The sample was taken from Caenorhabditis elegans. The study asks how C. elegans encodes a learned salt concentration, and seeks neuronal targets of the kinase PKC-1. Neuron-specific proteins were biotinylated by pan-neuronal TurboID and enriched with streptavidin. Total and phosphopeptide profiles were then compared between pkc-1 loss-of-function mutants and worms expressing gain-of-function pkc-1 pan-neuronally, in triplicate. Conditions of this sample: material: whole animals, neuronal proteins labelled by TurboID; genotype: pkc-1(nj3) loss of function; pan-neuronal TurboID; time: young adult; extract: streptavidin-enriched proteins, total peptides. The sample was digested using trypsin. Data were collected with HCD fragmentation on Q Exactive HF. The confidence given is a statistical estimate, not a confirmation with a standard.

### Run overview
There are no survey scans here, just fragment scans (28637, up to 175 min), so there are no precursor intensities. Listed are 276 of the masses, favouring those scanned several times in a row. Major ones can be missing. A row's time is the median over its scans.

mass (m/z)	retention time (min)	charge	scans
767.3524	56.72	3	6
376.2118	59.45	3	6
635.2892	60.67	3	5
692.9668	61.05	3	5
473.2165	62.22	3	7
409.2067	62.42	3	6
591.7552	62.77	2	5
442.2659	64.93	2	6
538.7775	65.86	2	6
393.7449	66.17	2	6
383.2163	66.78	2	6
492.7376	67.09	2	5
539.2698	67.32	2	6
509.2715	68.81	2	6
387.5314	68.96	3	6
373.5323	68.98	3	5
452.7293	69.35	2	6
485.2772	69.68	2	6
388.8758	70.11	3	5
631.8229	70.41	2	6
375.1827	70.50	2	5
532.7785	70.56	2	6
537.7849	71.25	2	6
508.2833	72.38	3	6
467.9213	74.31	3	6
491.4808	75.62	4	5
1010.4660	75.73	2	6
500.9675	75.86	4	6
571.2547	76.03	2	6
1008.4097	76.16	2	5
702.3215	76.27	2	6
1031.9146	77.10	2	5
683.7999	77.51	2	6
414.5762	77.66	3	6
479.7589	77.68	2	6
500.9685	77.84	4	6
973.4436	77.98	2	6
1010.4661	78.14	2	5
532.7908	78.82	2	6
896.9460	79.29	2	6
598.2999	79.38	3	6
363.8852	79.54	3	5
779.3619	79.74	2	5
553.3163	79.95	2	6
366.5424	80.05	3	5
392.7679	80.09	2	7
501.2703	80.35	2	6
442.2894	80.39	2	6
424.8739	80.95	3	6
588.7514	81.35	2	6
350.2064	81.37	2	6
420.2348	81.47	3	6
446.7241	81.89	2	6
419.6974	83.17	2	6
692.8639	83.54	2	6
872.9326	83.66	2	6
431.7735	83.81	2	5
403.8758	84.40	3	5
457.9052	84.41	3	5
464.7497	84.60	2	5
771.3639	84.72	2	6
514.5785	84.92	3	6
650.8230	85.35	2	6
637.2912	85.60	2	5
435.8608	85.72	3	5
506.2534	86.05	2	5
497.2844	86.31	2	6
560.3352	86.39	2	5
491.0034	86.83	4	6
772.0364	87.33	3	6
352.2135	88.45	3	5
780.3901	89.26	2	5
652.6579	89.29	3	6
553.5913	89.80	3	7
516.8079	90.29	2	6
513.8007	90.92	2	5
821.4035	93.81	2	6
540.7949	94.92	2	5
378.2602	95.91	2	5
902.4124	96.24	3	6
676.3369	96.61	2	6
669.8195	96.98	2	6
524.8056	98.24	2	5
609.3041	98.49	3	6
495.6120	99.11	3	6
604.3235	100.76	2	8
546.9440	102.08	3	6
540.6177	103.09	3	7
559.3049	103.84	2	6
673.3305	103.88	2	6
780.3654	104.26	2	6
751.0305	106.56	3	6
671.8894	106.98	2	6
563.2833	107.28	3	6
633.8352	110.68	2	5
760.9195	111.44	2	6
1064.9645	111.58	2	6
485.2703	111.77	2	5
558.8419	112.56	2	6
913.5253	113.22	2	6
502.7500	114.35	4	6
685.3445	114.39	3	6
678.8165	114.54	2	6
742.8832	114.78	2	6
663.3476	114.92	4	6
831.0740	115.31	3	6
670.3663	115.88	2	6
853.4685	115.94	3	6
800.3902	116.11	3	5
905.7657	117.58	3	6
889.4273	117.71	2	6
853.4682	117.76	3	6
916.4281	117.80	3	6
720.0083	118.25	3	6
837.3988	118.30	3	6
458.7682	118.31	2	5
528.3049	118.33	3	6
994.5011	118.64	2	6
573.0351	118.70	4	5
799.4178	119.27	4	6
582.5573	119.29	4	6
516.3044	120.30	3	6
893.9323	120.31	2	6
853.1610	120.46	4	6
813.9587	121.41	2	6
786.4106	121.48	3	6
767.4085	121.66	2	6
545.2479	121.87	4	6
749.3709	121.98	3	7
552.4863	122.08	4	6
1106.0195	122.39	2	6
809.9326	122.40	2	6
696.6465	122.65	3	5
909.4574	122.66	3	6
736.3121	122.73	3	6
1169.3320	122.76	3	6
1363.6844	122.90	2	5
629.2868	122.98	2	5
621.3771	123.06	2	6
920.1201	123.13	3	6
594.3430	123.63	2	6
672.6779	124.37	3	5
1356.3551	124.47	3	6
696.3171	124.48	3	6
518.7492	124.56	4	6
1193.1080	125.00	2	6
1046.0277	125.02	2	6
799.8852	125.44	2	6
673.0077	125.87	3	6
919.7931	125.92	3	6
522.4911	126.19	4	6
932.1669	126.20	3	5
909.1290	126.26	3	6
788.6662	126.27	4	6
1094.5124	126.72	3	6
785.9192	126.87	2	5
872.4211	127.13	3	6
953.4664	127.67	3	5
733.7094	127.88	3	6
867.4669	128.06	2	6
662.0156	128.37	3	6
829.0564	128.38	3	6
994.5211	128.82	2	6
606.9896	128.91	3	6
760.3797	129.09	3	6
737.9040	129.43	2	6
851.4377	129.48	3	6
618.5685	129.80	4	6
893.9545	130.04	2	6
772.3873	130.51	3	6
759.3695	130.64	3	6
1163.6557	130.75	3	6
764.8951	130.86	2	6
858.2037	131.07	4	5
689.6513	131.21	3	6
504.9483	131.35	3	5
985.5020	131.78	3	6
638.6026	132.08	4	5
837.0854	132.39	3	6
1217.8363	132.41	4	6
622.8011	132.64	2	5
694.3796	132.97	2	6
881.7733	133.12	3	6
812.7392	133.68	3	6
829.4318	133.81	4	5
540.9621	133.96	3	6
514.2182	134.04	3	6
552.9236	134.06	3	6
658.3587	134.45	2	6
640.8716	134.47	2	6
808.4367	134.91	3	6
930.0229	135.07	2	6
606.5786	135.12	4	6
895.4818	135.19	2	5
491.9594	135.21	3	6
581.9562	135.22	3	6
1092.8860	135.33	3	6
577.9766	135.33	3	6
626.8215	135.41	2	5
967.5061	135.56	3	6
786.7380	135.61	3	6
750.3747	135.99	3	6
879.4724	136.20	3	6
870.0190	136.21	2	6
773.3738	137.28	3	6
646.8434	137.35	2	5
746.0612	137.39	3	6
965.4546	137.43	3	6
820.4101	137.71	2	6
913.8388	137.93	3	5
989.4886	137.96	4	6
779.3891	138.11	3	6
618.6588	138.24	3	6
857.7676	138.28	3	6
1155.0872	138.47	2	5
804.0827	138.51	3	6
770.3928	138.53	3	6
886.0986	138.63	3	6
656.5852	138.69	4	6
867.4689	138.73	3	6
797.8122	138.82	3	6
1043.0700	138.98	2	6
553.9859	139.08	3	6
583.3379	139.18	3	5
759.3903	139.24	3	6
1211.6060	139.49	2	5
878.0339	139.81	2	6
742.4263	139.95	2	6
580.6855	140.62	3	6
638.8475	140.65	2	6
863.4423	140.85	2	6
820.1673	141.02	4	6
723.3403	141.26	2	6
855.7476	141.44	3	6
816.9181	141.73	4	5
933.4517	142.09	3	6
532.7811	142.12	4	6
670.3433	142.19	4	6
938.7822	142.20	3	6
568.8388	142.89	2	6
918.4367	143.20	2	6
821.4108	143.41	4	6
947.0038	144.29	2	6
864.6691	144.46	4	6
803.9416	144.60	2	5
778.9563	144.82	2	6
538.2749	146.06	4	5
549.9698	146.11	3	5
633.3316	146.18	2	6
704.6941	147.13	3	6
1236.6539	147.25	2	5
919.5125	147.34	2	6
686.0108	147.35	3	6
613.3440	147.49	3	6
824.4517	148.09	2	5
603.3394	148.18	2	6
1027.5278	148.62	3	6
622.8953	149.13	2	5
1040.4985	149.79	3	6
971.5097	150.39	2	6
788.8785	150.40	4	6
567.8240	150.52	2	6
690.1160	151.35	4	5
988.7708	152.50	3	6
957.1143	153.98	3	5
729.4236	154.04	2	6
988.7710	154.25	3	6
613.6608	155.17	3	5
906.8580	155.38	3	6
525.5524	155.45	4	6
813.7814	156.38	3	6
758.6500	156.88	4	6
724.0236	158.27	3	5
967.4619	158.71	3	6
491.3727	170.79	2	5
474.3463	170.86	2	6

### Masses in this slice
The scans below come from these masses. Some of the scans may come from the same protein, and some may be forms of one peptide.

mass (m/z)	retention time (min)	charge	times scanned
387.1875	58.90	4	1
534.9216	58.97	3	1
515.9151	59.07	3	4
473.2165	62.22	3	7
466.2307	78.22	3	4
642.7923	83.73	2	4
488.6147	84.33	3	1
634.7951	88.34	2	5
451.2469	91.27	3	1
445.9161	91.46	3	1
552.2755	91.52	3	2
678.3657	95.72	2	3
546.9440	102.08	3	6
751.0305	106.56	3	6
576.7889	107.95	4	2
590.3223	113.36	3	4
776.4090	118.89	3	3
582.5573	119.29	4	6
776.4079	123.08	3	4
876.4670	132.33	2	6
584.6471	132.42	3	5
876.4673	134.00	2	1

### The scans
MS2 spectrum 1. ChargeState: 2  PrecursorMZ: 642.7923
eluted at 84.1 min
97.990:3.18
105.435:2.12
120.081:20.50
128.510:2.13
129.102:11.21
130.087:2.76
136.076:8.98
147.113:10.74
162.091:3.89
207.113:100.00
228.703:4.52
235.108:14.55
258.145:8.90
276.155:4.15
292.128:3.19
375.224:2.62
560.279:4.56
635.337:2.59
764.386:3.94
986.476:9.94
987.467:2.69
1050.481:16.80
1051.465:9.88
Rank 1: SFGNDEM(ox)LVEK (confidence 99%)
Fragment matches: 207.113 a2; 120.081 imm. F; 1050.481 y9; 235.108 b2; 129.102 y1-H2O; 147.113 y1; 986.476 y9-CH4SO; 258.145 y2-H2O; 276.155 y2; 764.386 y6; 292.128 b3; 130.087 y1-NH3; 375.224 y3; 635.337 y5

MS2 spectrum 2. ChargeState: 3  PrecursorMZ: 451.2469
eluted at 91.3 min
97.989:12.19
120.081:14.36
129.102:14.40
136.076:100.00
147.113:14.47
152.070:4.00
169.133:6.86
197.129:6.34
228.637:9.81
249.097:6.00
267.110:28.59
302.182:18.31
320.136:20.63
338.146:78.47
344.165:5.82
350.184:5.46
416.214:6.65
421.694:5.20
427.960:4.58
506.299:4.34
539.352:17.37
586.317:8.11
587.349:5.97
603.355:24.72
Rank 1: KSAEIGYPVM(ox)LK (confidence 90%)
Fragment matches: 136.076 imm. Y; 603.355 y5; 302.182 y5++; 539.352 y5-CH4SO; 147.113 y1; 129.102 y1-H2O; 586.317 b6; 169.133 int PV-CO; 416.214 b4; 197.129 int PV; 344.165 int PVM(ox); 506.299 y4

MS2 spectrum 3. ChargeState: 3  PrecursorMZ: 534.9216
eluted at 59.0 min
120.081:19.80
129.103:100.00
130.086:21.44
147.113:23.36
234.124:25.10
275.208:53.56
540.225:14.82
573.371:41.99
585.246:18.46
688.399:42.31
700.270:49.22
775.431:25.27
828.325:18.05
Rank 1: (cam)-GFHGEDQSDANLKK (confidence 60%); or GFH(cam)GEDQSDANLKK (confidence 10%)
Fragment matches (top candidate): 129.103 y1-H2O; 275.208 y2; 700.270 b6; 688.399 y6; 573.371 y5; 775.431 y7; 234.124 a2; 147.113 y1; 130.086 y1-NH3; 120.081 imm. F; 585.246 b5; 828.325 b7

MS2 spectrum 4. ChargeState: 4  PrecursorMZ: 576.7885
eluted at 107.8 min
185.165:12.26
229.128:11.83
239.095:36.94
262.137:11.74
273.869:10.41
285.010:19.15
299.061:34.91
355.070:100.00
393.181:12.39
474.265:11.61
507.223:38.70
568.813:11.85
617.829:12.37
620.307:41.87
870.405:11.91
Rank 1: ADKAYHIGPPLAAESYLNMDK (confidence 90%)
Fragment matches: 620.307 y5; 507.223 y4; 393.181 y3; 617.829 b12++; 870.405 y7; 262.137 y2

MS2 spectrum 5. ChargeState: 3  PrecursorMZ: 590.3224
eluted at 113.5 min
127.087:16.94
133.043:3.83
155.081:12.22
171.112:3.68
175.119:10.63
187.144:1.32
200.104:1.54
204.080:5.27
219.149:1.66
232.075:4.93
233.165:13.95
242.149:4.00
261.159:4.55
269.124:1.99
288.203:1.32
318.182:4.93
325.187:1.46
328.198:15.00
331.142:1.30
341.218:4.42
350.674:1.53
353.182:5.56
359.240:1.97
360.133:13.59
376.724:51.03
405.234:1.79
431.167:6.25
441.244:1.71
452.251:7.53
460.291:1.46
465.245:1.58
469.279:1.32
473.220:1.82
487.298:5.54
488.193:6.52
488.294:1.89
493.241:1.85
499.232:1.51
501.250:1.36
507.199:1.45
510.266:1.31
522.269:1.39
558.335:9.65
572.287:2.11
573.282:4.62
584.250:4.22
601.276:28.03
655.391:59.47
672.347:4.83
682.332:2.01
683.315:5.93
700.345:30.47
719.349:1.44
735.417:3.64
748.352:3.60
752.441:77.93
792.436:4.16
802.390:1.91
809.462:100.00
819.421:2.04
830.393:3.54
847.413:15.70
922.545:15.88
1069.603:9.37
Rank 1: C(cam)AQAGLVFIGPPAQAIR (confidence 99%)
Fragment matches: 809.462 y8; 752.441 y7; 655.391 y6; 376.724 y7++; 700.345 b7; 601.276 b6; 127.087 int GP-CO; 922.545 y9; 847.413 b8; 328.198 y6++; 233.165 int FI-CO; 360.133 b3; 155.081 int GP; 175.119 y1; 558.335 y5; 488.193 b5; 431.167 b4; 683.315 b7-NH3; 487.298 y4; 204.080 a2; 232.075 b2; 318.182 int FIG; 672.347 a7; 573.282 a6; 261.159 int FI; 341.218 int AGLV; 584.250 b6-NH3; 792.436 y8-NH3; 242.149 int AGL; 133.043 a1; 171.112 int GL; 735.417 y7-NH3; 830.393 b8-NH3; 819.421 a8; 682.332 b7-H2O; 359.240 y3; 405.234 y8++; 465.245 int PPAQA; 200.104 int AQ; 288.203 y2

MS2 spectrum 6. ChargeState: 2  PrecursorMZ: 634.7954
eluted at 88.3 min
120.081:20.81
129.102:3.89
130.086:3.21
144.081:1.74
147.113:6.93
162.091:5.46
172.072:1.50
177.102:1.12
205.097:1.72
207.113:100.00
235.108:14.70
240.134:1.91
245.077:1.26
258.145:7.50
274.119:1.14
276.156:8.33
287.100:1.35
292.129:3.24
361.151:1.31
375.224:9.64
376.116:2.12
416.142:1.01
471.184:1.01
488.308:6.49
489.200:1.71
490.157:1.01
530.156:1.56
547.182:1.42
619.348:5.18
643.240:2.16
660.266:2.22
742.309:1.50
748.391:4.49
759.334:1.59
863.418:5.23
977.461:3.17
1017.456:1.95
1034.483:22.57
Against scan 1, the neutral mass is about 15.99 Da lighter. Shared peaks include that scan's b2, b3, y1, y2 and y3. Shifted by that mass: that scan's y5 to 619.348, y6 to 748.391, y9 to 1034.483.
Rank 1: SFGNDEMLVEK (confidence 99%)
Fragment matches: 207.113 a2; 1034.483 y9; 120.081 imm. F; 235.108 b2; 375.224 y3; 276.156 y2; 258.145 y2-H2O; 147.113 y1; 488.308 y4; 863.418 y7; 619.348 y5; 748.391 y6; 129.102 y1-H2O; 292.129 b3; 130.086 y1-NH3; 977.461 y8; 376.116 int DEM; 1017.456 y9-NH3; 205.097 int FG; 489.200 int DEML; 172.072 int GN; 287.100 int GND; 245.077 int DE; 274.119 b3-H2O; 177.102 int FG-CO; 416.142 int GNDE; 490.157 int NDEM

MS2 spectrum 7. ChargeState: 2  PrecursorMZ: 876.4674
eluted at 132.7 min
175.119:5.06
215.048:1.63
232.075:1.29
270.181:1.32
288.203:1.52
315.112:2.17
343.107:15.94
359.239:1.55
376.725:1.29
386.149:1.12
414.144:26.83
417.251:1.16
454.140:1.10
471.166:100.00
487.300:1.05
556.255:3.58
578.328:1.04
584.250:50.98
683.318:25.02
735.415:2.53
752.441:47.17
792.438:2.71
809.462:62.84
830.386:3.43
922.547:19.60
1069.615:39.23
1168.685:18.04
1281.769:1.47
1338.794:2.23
Against scan 5, this peptide measures about 17.03 Da lighter. Shared peaks include scan 5's y1, y2, y3, y4, y7, y8 and y9. Moved by the same mass: scan 5's b2 to 215.048, b3 to 343.107, b4 to 414.144, b5 to 471.166, b6 to 584.250.
Rank 1: C(pyrocam)AQAGLVFIGPPAQAIR (confidence 75%)
Fragment matches: 471.166 b5; 809.462 y8; 584.250 b6; 752.441 y7; 1069.615 y10; 414.144 b4; 683.318 b7; 922.547 y9; 1168.685 y11; 343.107 b3; 175.119 y1; 556.255 a6; 830.386 b8; 792.438 y8-NH3; 735.415 y7-NH3; 1338.794 y13; 315.112 a3; 215.048 b2; 359.239 y3; 288.203 y2; 1281.769 y12; 270.181 int GLV; 417.251 int GLVF; 386.149 a4; 454.140 b5-NH3; 487.300 y4; 578.328 int PPAQAI

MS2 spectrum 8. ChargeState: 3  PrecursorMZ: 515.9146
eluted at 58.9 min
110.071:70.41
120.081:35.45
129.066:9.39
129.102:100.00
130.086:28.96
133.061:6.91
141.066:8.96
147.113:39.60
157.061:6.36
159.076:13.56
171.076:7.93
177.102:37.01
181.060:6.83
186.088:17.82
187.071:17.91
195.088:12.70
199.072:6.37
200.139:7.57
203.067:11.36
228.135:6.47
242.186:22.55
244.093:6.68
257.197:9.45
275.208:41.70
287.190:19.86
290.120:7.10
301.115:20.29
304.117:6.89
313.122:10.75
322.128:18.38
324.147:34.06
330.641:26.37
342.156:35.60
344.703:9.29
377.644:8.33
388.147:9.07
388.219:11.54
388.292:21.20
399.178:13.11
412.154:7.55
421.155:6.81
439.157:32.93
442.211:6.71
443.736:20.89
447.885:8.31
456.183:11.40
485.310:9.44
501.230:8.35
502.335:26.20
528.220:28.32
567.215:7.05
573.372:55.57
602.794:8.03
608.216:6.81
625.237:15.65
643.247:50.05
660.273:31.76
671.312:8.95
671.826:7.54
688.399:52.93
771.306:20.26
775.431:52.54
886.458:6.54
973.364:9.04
Rank 1: GFHGEDQSDANLKK (confidence 99%)
Fragment matches: 129.102 y1-H2O; 110.071 imm. H; 573.372 y5; 688.399 y6; 775.431 y7; 643.247 b6; 275.208 y2; 147.113 y1; 177.102 a2; 342.156 b3; 120.081 imm. F; 324.147 b3-H2O; 439.157 int HGED; 130.086 y1-NH3; 528.220 b5; 502.335 y4; 242.186 int LK; 388.292 y3; 443.736 y8-NH3++; 301.115 int DAN; 771.306 b7; 287.190 y5++; 322.128 b6++; 187.071 int GE; 186.088 int AN; 625.237 b6-H2O; 159.076 int GE-CO; 399.178 b4; 195.088 int HG; 388.219 y7++; 203.067 int SD; 313.122 b6-H2O++; 257.197 y2-H2O; 485.310 y4-NH3; 344.703 y6++; 388.147 int SDAN; 973.364 b9; 377.644 b7-NH3++; 447.885 y12+++; 602.794 y11++; 200.139 int NL-CO; 421.155 b8-NH3++; 244.093 int DQ; 886.458 y8-NH3; 228.135 int NL

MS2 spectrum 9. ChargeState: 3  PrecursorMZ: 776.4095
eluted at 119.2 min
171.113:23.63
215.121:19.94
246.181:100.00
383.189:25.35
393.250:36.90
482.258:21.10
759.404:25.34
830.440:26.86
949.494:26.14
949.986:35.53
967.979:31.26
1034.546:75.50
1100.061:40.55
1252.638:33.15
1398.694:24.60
Rank 1: KMGIETVAVFSDADRNSLFVK (confidence 90%)
Fragment matches: 246.181 y2; 1034.546 y19++; 1100.061 y20++; 393.250 y3; 967.979 b18++; 830.440 b8; 949.494 y17++; 759.404 b7; 1398.694 y12; 171.113 int GI

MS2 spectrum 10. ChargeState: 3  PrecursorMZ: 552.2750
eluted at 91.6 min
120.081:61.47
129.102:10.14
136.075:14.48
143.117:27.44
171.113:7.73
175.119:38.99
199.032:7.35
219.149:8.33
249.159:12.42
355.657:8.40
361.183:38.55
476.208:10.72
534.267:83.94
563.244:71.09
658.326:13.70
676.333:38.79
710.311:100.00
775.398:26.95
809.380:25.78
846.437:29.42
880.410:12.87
Rank 1: KM(ox)GIETVAVFSDADR (confidence 99%)
Fragment matches: 710.311 y6; 563.244 y5; 120.081 imm. F; 175.119 y1; 676.333 b6; 361.183 y3; 846.437 b8; 143.117 int GI-CO; 775.398 b7; 809.380 y7; 658.326 b6-H2O; 880.410 y8; 476.208 y4; 355.657 y6++; 171.113 int GI

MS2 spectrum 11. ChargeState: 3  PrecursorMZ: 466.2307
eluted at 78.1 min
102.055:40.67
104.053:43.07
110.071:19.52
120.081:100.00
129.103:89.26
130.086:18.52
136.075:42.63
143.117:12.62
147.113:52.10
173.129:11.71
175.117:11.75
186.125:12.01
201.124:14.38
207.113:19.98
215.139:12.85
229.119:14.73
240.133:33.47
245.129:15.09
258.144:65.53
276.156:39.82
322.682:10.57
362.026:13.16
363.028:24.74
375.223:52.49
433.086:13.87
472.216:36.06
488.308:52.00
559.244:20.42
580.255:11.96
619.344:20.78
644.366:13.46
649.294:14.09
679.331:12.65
Against scan 6, this peptide measures about 128.09 Da heavier. The peaks in common include that scan's y1, y2, y3, y4 and y5.
Rank 1: KSFGNDEMLVEK (confidence 99%)
Fragment matches: 120.081 imm. F; 129.103 y1-H2O; 258.144 y2-H2O; 375.223 y3; 147.113 y1; 488.308 y4; 104.053 imm. M; 102.055 imm. E; 276.156 y2; 619.344 y5; 130.086 y1-NH3; 229.119 int VE; 201.124 int VE-CO; 649.294 b6

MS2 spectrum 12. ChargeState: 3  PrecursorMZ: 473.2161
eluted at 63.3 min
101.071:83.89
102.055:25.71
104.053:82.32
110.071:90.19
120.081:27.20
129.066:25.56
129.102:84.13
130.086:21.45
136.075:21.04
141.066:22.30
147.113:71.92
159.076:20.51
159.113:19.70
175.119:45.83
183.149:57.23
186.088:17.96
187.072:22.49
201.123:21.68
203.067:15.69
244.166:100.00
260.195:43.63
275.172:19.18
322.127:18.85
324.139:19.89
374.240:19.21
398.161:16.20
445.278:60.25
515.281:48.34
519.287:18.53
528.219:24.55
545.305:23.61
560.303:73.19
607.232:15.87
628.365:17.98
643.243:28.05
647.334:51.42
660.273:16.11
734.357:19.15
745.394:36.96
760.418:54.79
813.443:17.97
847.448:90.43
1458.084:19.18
Compared with scan 8, the neutral mass is about 128.10 Da lighter. The peaks in common include that scan's b5, b6, b6++ and y1. Shifted by that mass: scan 8's y3 to 260.195 (y2 here), y4 to 374.240 (y3 here), y5 to 445.278 (y4 here), y6 to 560.303 (y5 here), y7 to 647.334 (y6 here).
Rank 1: GFHGEDQSDANLK (confidence 99%)
Fragment matches: 110.071 imm. H; 129.102 y1-H2O; 101.071 imm. Q; 560.303 y5; 147.113 y1; 445.278 y4; 647.334 y6; 260.195 y2; 643.243 b6; 120.081 imm. F; 102.055 imm. E; 528.219 b5; 130.086 y1-NH3; 374.240 y3; 322.127 b6++

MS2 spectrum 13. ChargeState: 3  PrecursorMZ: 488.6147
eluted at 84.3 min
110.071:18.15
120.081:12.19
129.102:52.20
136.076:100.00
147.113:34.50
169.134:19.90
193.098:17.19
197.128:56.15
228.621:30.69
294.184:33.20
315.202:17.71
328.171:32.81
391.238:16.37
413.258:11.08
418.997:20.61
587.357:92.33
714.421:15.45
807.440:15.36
Rank 1: KKSAEIGYPVMLK (confidence 99%)
Fragment matches: 136.076 imm. Y; 587.357 y5; 197.128 int PV; 129.102 b2++; 147.113 y1; 294.184 y5++; 328.171 int PVM; 169.134 int PV-CO; 391.238 y3; 714.421 b7; 807.440 y7

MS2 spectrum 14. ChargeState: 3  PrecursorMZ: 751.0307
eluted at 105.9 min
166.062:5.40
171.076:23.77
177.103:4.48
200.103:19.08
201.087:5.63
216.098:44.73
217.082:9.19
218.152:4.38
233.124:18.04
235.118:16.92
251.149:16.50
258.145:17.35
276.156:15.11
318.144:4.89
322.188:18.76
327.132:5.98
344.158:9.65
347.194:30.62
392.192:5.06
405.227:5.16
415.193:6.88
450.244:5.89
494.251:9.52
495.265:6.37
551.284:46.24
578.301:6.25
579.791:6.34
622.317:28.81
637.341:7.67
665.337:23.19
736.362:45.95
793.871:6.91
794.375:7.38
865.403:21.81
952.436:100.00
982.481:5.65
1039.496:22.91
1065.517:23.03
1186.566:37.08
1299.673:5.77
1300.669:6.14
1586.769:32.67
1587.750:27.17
Rank 1: SGAQAIHPGYGFLSENAGFAEK (confidence 99%)
Fragment matches: 952.436 y9; 551.284 y5; 736.362 y7; 216.098 b3; 1186.566 b12; 1586.769 y15; 347.194 y3; 622.317 y6; 665.337 b7; 1065.517 y10; 1039.496 b11; 865.403 y8; 200.103 int AQ; 322.188 int AIH; 258.145 y2-H2O; 235.118 int HP; 251.149 int IH; 276.156 y2; 344.158 b4; 217.082 int SE; 637.341 a7; 794.375 y15++ iso1; 793.871 y15++; 415.193 b5; 327.132 b4-NH3; 450.244 int QAIH; 982.481 b10; 201.087 int AE; 405.227 int IHPG; 318.144 int PGY

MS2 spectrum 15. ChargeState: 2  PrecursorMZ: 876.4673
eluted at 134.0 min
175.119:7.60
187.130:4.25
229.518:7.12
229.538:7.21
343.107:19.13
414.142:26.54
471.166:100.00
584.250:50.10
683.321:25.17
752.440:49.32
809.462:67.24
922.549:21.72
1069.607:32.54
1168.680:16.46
Against scan 5, this peptide measures about 17.03 Da lighter. Recurring here: that scan's y1, y7, y8 and y9. Moved by the same mass: that scan's b3 to 343.107, b4 to 414.142, b5 to 471.166, b6 to 584.250, b7 to 683.321.
Rank 1: C(cam)AQ(-nh3)AGLVFIGPPAQAIR (confidence 75%)
Fragment matches: 471.166 b5; 809.462 y8; 584.250 b6; 752.440 y7; 1069.607 y10; 414.142 b4; 683.321 b7; 922.549 y9; 343.107 b3; 1168.680 y11; 175.119 y1

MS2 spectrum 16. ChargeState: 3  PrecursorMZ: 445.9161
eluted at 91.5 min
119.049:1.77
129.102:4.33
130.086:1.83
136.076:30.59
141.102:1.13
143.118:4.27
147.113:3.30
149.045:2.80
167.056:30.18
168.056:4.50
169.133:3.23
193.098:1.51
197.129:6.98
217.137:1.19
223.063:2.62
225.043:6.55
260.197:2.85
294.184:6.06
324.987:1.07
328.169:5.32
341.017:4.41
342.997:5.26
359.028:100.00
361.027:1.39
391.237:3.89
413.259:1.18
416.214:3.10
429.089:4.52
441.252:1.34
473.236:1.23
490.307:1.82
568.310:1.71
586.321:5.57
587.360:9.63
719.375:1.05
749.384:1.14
Relative to scan 2, the neutral mass is about 15.99 Da lighter. Recurring here: scan 2's b4, b6 and y1. Moved by the same mass, divided by the ion's charge: that scan's y4 to 490.307, y5 to 587.360, y5++ to 294.184.
Rank 1: KSAEIGYPVMLK (confidence 99%)
Fragment matches: 136.076 imm. Y; 587.360 y5; 294.184 y5++; 586.321 b6; 328.169 int PVM; 129.102 y1-H2O; 391.237 y3; 147.113 y1; 416.214 b4; 260.197 y2; 130.086 y1-NH3; 490.307 y4; 568.310 b6-H2O; 441.252 int PVML; 749.384 b7

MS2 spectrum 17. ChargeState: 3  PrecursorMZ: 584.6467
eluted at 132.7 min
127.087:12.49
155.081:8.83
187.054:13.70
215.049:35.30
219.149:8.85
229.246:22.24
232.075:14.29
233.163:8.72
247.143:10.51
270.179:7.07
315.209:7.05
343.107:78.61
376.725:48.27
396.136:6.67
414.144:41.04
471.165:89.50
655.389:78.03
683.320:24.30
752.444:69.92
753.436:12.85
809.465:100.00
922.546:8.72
Against scan 5, the neutral mass is about 17.03 Da lighter. Recurring here: that scan's y6, y7, y7++, y8 and y9. Shifted by that mass: scan 5's b2 to 215.049, b3 to 343.107, b4 to 414.144, b5 to 471.165, b7 to 683.320.
Rank 1: C(pyrocam)AQAGLVFIGPPAQAIR (confidence 75%)
Fragment matches: 809.465 y8; 471.165 b5; 343.107 b3; 655.389 y6; 752.444 y7; 376.725 y7++; 414.144 b4; 215.049 b2; 683.320 b7; 187.054 a2; 127.087 int GP-CO; 247.143 int VF; 219.149 int VF-CO; 155.081 int GP; 922.546 y9; 270.179 int GLV; 396.136 b4-H2O

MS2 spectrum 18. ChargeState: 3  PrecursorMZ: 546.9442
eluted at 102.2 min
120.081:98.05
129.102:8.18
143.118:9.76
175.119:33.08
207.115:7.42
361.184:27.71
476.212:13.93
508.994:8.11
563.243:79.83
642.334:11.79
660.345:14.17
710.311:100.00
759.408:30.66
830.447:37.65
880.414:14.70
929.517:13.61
Against scan 10, this peptide measures about 15.99 Da lighter. Recurring here: scan 10's y1, y3, y4, y5, y6 and y8. Moved by the same mass: scan 10's b6 to 660.345, b7 to 759.408, b8 to 830.447.
Rank 1: KMGIETVAVFSDADR (confidence 99%)
Fragment matches: 710.311 y6; 120.081 imm. F; 563.243 y5; 830.447 b8; 175.119 y1; 759.408 b7; 361.184 y3; 880.414 y8; 660.345 b6; 476.212 y4; 929.517 b9; 642.334 b6-H2O; 207.115 b4-NH3++

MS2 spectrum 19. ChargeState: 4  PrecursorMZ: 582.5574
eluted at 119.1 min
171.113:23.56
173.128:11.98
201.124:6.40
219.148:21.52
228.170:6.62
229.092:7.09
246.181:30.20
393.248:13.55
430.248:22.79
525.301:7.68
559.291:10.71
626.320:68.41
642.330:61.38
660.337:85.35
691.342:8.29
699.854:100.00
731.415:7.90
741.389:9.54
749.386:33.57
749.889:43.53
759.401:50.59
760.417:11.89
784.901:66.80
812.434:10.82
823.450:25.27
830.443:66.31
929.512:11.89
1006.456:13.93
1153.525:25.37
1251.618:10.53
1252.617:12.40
Same neutral mass as scan 9, at another charge and at about the same time. Recurring here: that scan's b7, b8, y2 and y3.
Rank 1: KMGIETVAVFSDADRNSLFVK (confidence 99%)
Fragment matches: 699.854 y12++; 660.337 b6; 626.320 y11++; 784.901 y14++; 830.443 b8; 642.330 b6-H2O; 759.401 b7; 749.889 y13++ iso1; 749.386 y13++; 246.181 y2; 171.113 int GI; 430.248 b4; 393.248 y3; 173.128 int TV-CO; 929.512 b9; 812.434 b8-H2O; 559.291 b5; 741.389 b7-H2O; 691.342 y12-NH3++; 731.415 a7; 228.170 y2-H2O; 201.124 int TV

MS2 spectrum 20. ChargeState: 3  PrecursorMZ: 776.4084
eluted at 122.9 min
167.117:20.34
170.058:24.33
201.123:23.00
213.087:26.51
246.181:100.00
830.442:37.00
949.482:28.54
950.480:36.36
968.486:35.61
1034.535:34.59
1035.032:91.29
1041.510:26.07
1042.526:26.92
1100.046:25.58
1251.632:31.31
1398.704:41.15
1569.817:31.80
The same precursor as scan 9, but 4 min later. Shared peaks include scan 9's b8, y2, y12, y17++, y19++ and y20++.
Rank 1: KMGIETVAVFSDADRNSLFVK (confidence 90%)
Fragment matches: 246.181 y2; 1398.704 y12; 830.442 b8; 1034.535 y19++; 1251.632 y11; 949.482 y17++; 1041.510 b19++; 1100.046 y20++; 201.123 int TV

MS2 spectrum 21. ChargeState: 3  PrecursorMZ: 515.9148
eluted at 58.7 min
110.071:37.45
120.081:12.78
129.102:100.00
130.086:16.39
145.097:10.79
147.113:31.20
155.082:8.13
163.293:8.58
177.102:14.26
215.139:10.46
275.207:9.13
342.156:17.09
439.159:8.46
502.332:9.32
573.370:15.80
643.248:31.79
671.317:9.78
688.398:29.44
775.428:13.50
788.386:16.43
The same precursor as scan 8 and at about the same time. Shared peaks include that scan's b3, b6, y1, y2, y4, y5, y6 and y7.
Rank 1: GFHGEDQSDANLKK (confidence 99%)
Fragment matches: 129.102 y1-H2O; 110.071 imm. H; 643.248 b6; 147.113 y1; 688.398 y6; 342.156 b3; 130.086 y1-NH3; 573.370 y5; 177.102 a2; 775.428 y7; 120.081 imm. F; 671.317 y12++; 502.332 y4; 275.207 y2; 439.159 int HGED

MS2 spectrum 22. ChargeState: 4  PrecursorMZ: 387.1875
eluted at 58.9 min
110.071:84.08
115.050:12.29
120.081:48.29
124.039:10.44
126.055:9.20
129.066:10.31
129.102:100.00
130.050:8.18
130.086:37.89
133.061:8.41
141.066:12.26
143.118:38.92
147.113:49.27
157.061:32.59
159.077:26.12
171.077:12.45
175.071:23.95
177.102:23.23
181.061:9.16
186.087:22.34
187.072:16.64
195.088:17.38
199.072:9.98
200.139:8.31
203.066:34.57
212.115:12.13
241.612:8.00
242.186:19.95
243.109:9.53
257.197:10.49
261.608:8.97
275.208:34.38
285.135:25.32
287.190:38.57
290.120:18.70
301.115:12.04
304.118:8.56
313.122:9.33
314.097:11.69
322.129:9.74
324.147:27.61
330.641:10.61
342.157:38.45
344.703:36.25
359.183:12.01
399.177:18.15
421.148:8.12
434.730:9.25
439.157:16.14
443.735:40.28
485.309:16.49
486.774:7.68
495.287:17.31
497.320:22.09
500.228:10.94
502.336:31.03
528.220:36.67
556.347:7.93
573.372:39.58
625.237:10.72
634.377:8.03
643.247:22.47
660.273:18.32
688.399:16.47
Same neutral mass as scan 8, in a different charge state and at about the same time. Recurring here: scan 8's b6++, y1, y2, y4, y5, y5++, y6 and y6++.
Rank 1: GFHGEDQSDANLKK (confidence 99%)
Fragment matches: 129.102 y1-H2O; 110.071 imm. H; 147.113 y1; 120.081 imm. F; 443.735 y8-NH3++; 573.372 y5; 287.190 y5++; 342.157 b3; 130.086 y1-NH3; 528.220 b5; 344.703 y6++; 203.066 int SD; 275.208 y2; 502.336 y4; 324.147 b3-H2O; 159.077 int GE-CO; 285.135 int FH; 175.071 int SD-CO; 177.102 a2; 643.247 b6; 186.087 int AN; 242.186 int LK; 399.177 b4; 195.088 int HG; 187.072 int GE; 485.309 y4-NH3; 688.399 y6; 439.157 int HGED; 301.115 int DAN; 500.228 a5; 625.237 b6-H2O; 257.197 y2-H2O; 322.129 b6++; 313.122 b6-H2O++; 556.347 y5-NH3

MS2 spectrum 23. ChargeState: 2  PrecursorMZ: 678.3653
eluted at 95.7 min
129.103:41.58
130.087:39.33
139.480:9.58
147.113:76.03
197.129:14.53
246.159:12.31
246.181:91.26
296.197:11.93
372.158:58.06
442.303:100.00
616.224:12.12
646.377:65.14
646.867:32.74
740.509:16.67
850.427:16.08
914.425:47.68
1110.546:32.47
Rank 1: (pyro)-QIM(ox)EDAKVPVVK (confidence 90%)
Fragment matches: 442.303 y4; 246.181 y2; 147.113 y1; 372.158 b3; 914.425 b8; 129.103 y1-H2O; 130.087 y1-NH3; 1110.546 b10; 740.509 y7; 850.427 b8-CH4SO; 197.129 a2; 616.224 b5; 296.197 int VPV

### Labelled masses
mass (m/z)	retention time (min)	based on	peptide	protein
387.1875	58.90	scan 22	GFHGEDQSDANLKK	mccc-1
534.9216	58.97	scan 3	(cam)-GFHGEDQSDANLKK (uncertain)	mccc-1, if the peptide is right
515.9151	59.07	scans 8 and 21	GFHGEDQSDANLKK	mccc-1
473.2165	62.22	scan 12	GFHGEDQSDANLK	mccc-1
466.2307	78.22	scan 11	KSFGNDEMLVEK	mccc-1
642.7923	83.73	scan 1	SFGNDEM(ox)LVEK	mccc-1
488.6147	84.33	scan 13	KKSAEIGYPVMLK	mccc-1
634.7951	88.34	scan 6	SFGNDEMLVEK	mccc-1
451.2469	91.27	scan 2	KSAEIGYPVM(ox)LK	mccc-1
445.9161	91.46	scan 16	KSAEIGYPVMLK	mccc-1
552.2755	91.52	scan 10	KM(ox)GIETVAVFSDADR	mccc-1
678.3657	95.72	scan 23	(pyro)-QIM(ox)EDAKVPVVK	mccc-1
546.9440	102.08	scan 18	KMGIETVAVFSDADR	mccc-1
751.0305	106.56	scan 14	SGAQAIHPGYGFLSENAGFAEK	mccc-1
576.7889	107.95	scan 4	ADKAYHIGPPLAAESYLNMDK	mccc-1
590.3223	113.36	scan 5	C(cam)AQAGLVFIGPPAQAIR	mccc-1
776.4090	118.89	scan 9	KMGIETVAVFSDADRNSLFVK	mccc-1
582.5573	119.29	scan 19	KMGIETVAVFSDADRNSLFVK	mccc-1
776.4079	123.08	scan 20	KMGIETVAVFSDADRNSLFVK	mccc-1
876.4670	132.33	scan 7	C(pyrocam)AQAGLVFIGPPAQAIR (uncertain)	mccc-1, if the peptide is right
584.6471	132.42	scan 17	C(pyrocam)AQAGLVFIGPPAQAIR (uncertain)	mccc-1, if the peptide is right
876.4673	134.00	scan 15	C(cam)AQ(-nh3)AGLVFIGPPAQAIR (uncertain)	mccc-1, if the peptide is right

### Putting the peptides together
- Scans 1, 2, 4, 5, 6, 8, 9, 10, 11, 12, 13, 14, 16, 18, 19, 20, 21, 22 and 23: 12 peptides of Methylcrotonoyl-CoA carboxylase subunit alpha, mitochondrial (mccc-1, O45430). These scans cover residues 40-60, 62-82, 90-128, 138-175 and 207-218 of its 671 residues. Scans 3, 7, 15 and 17 may belong here too.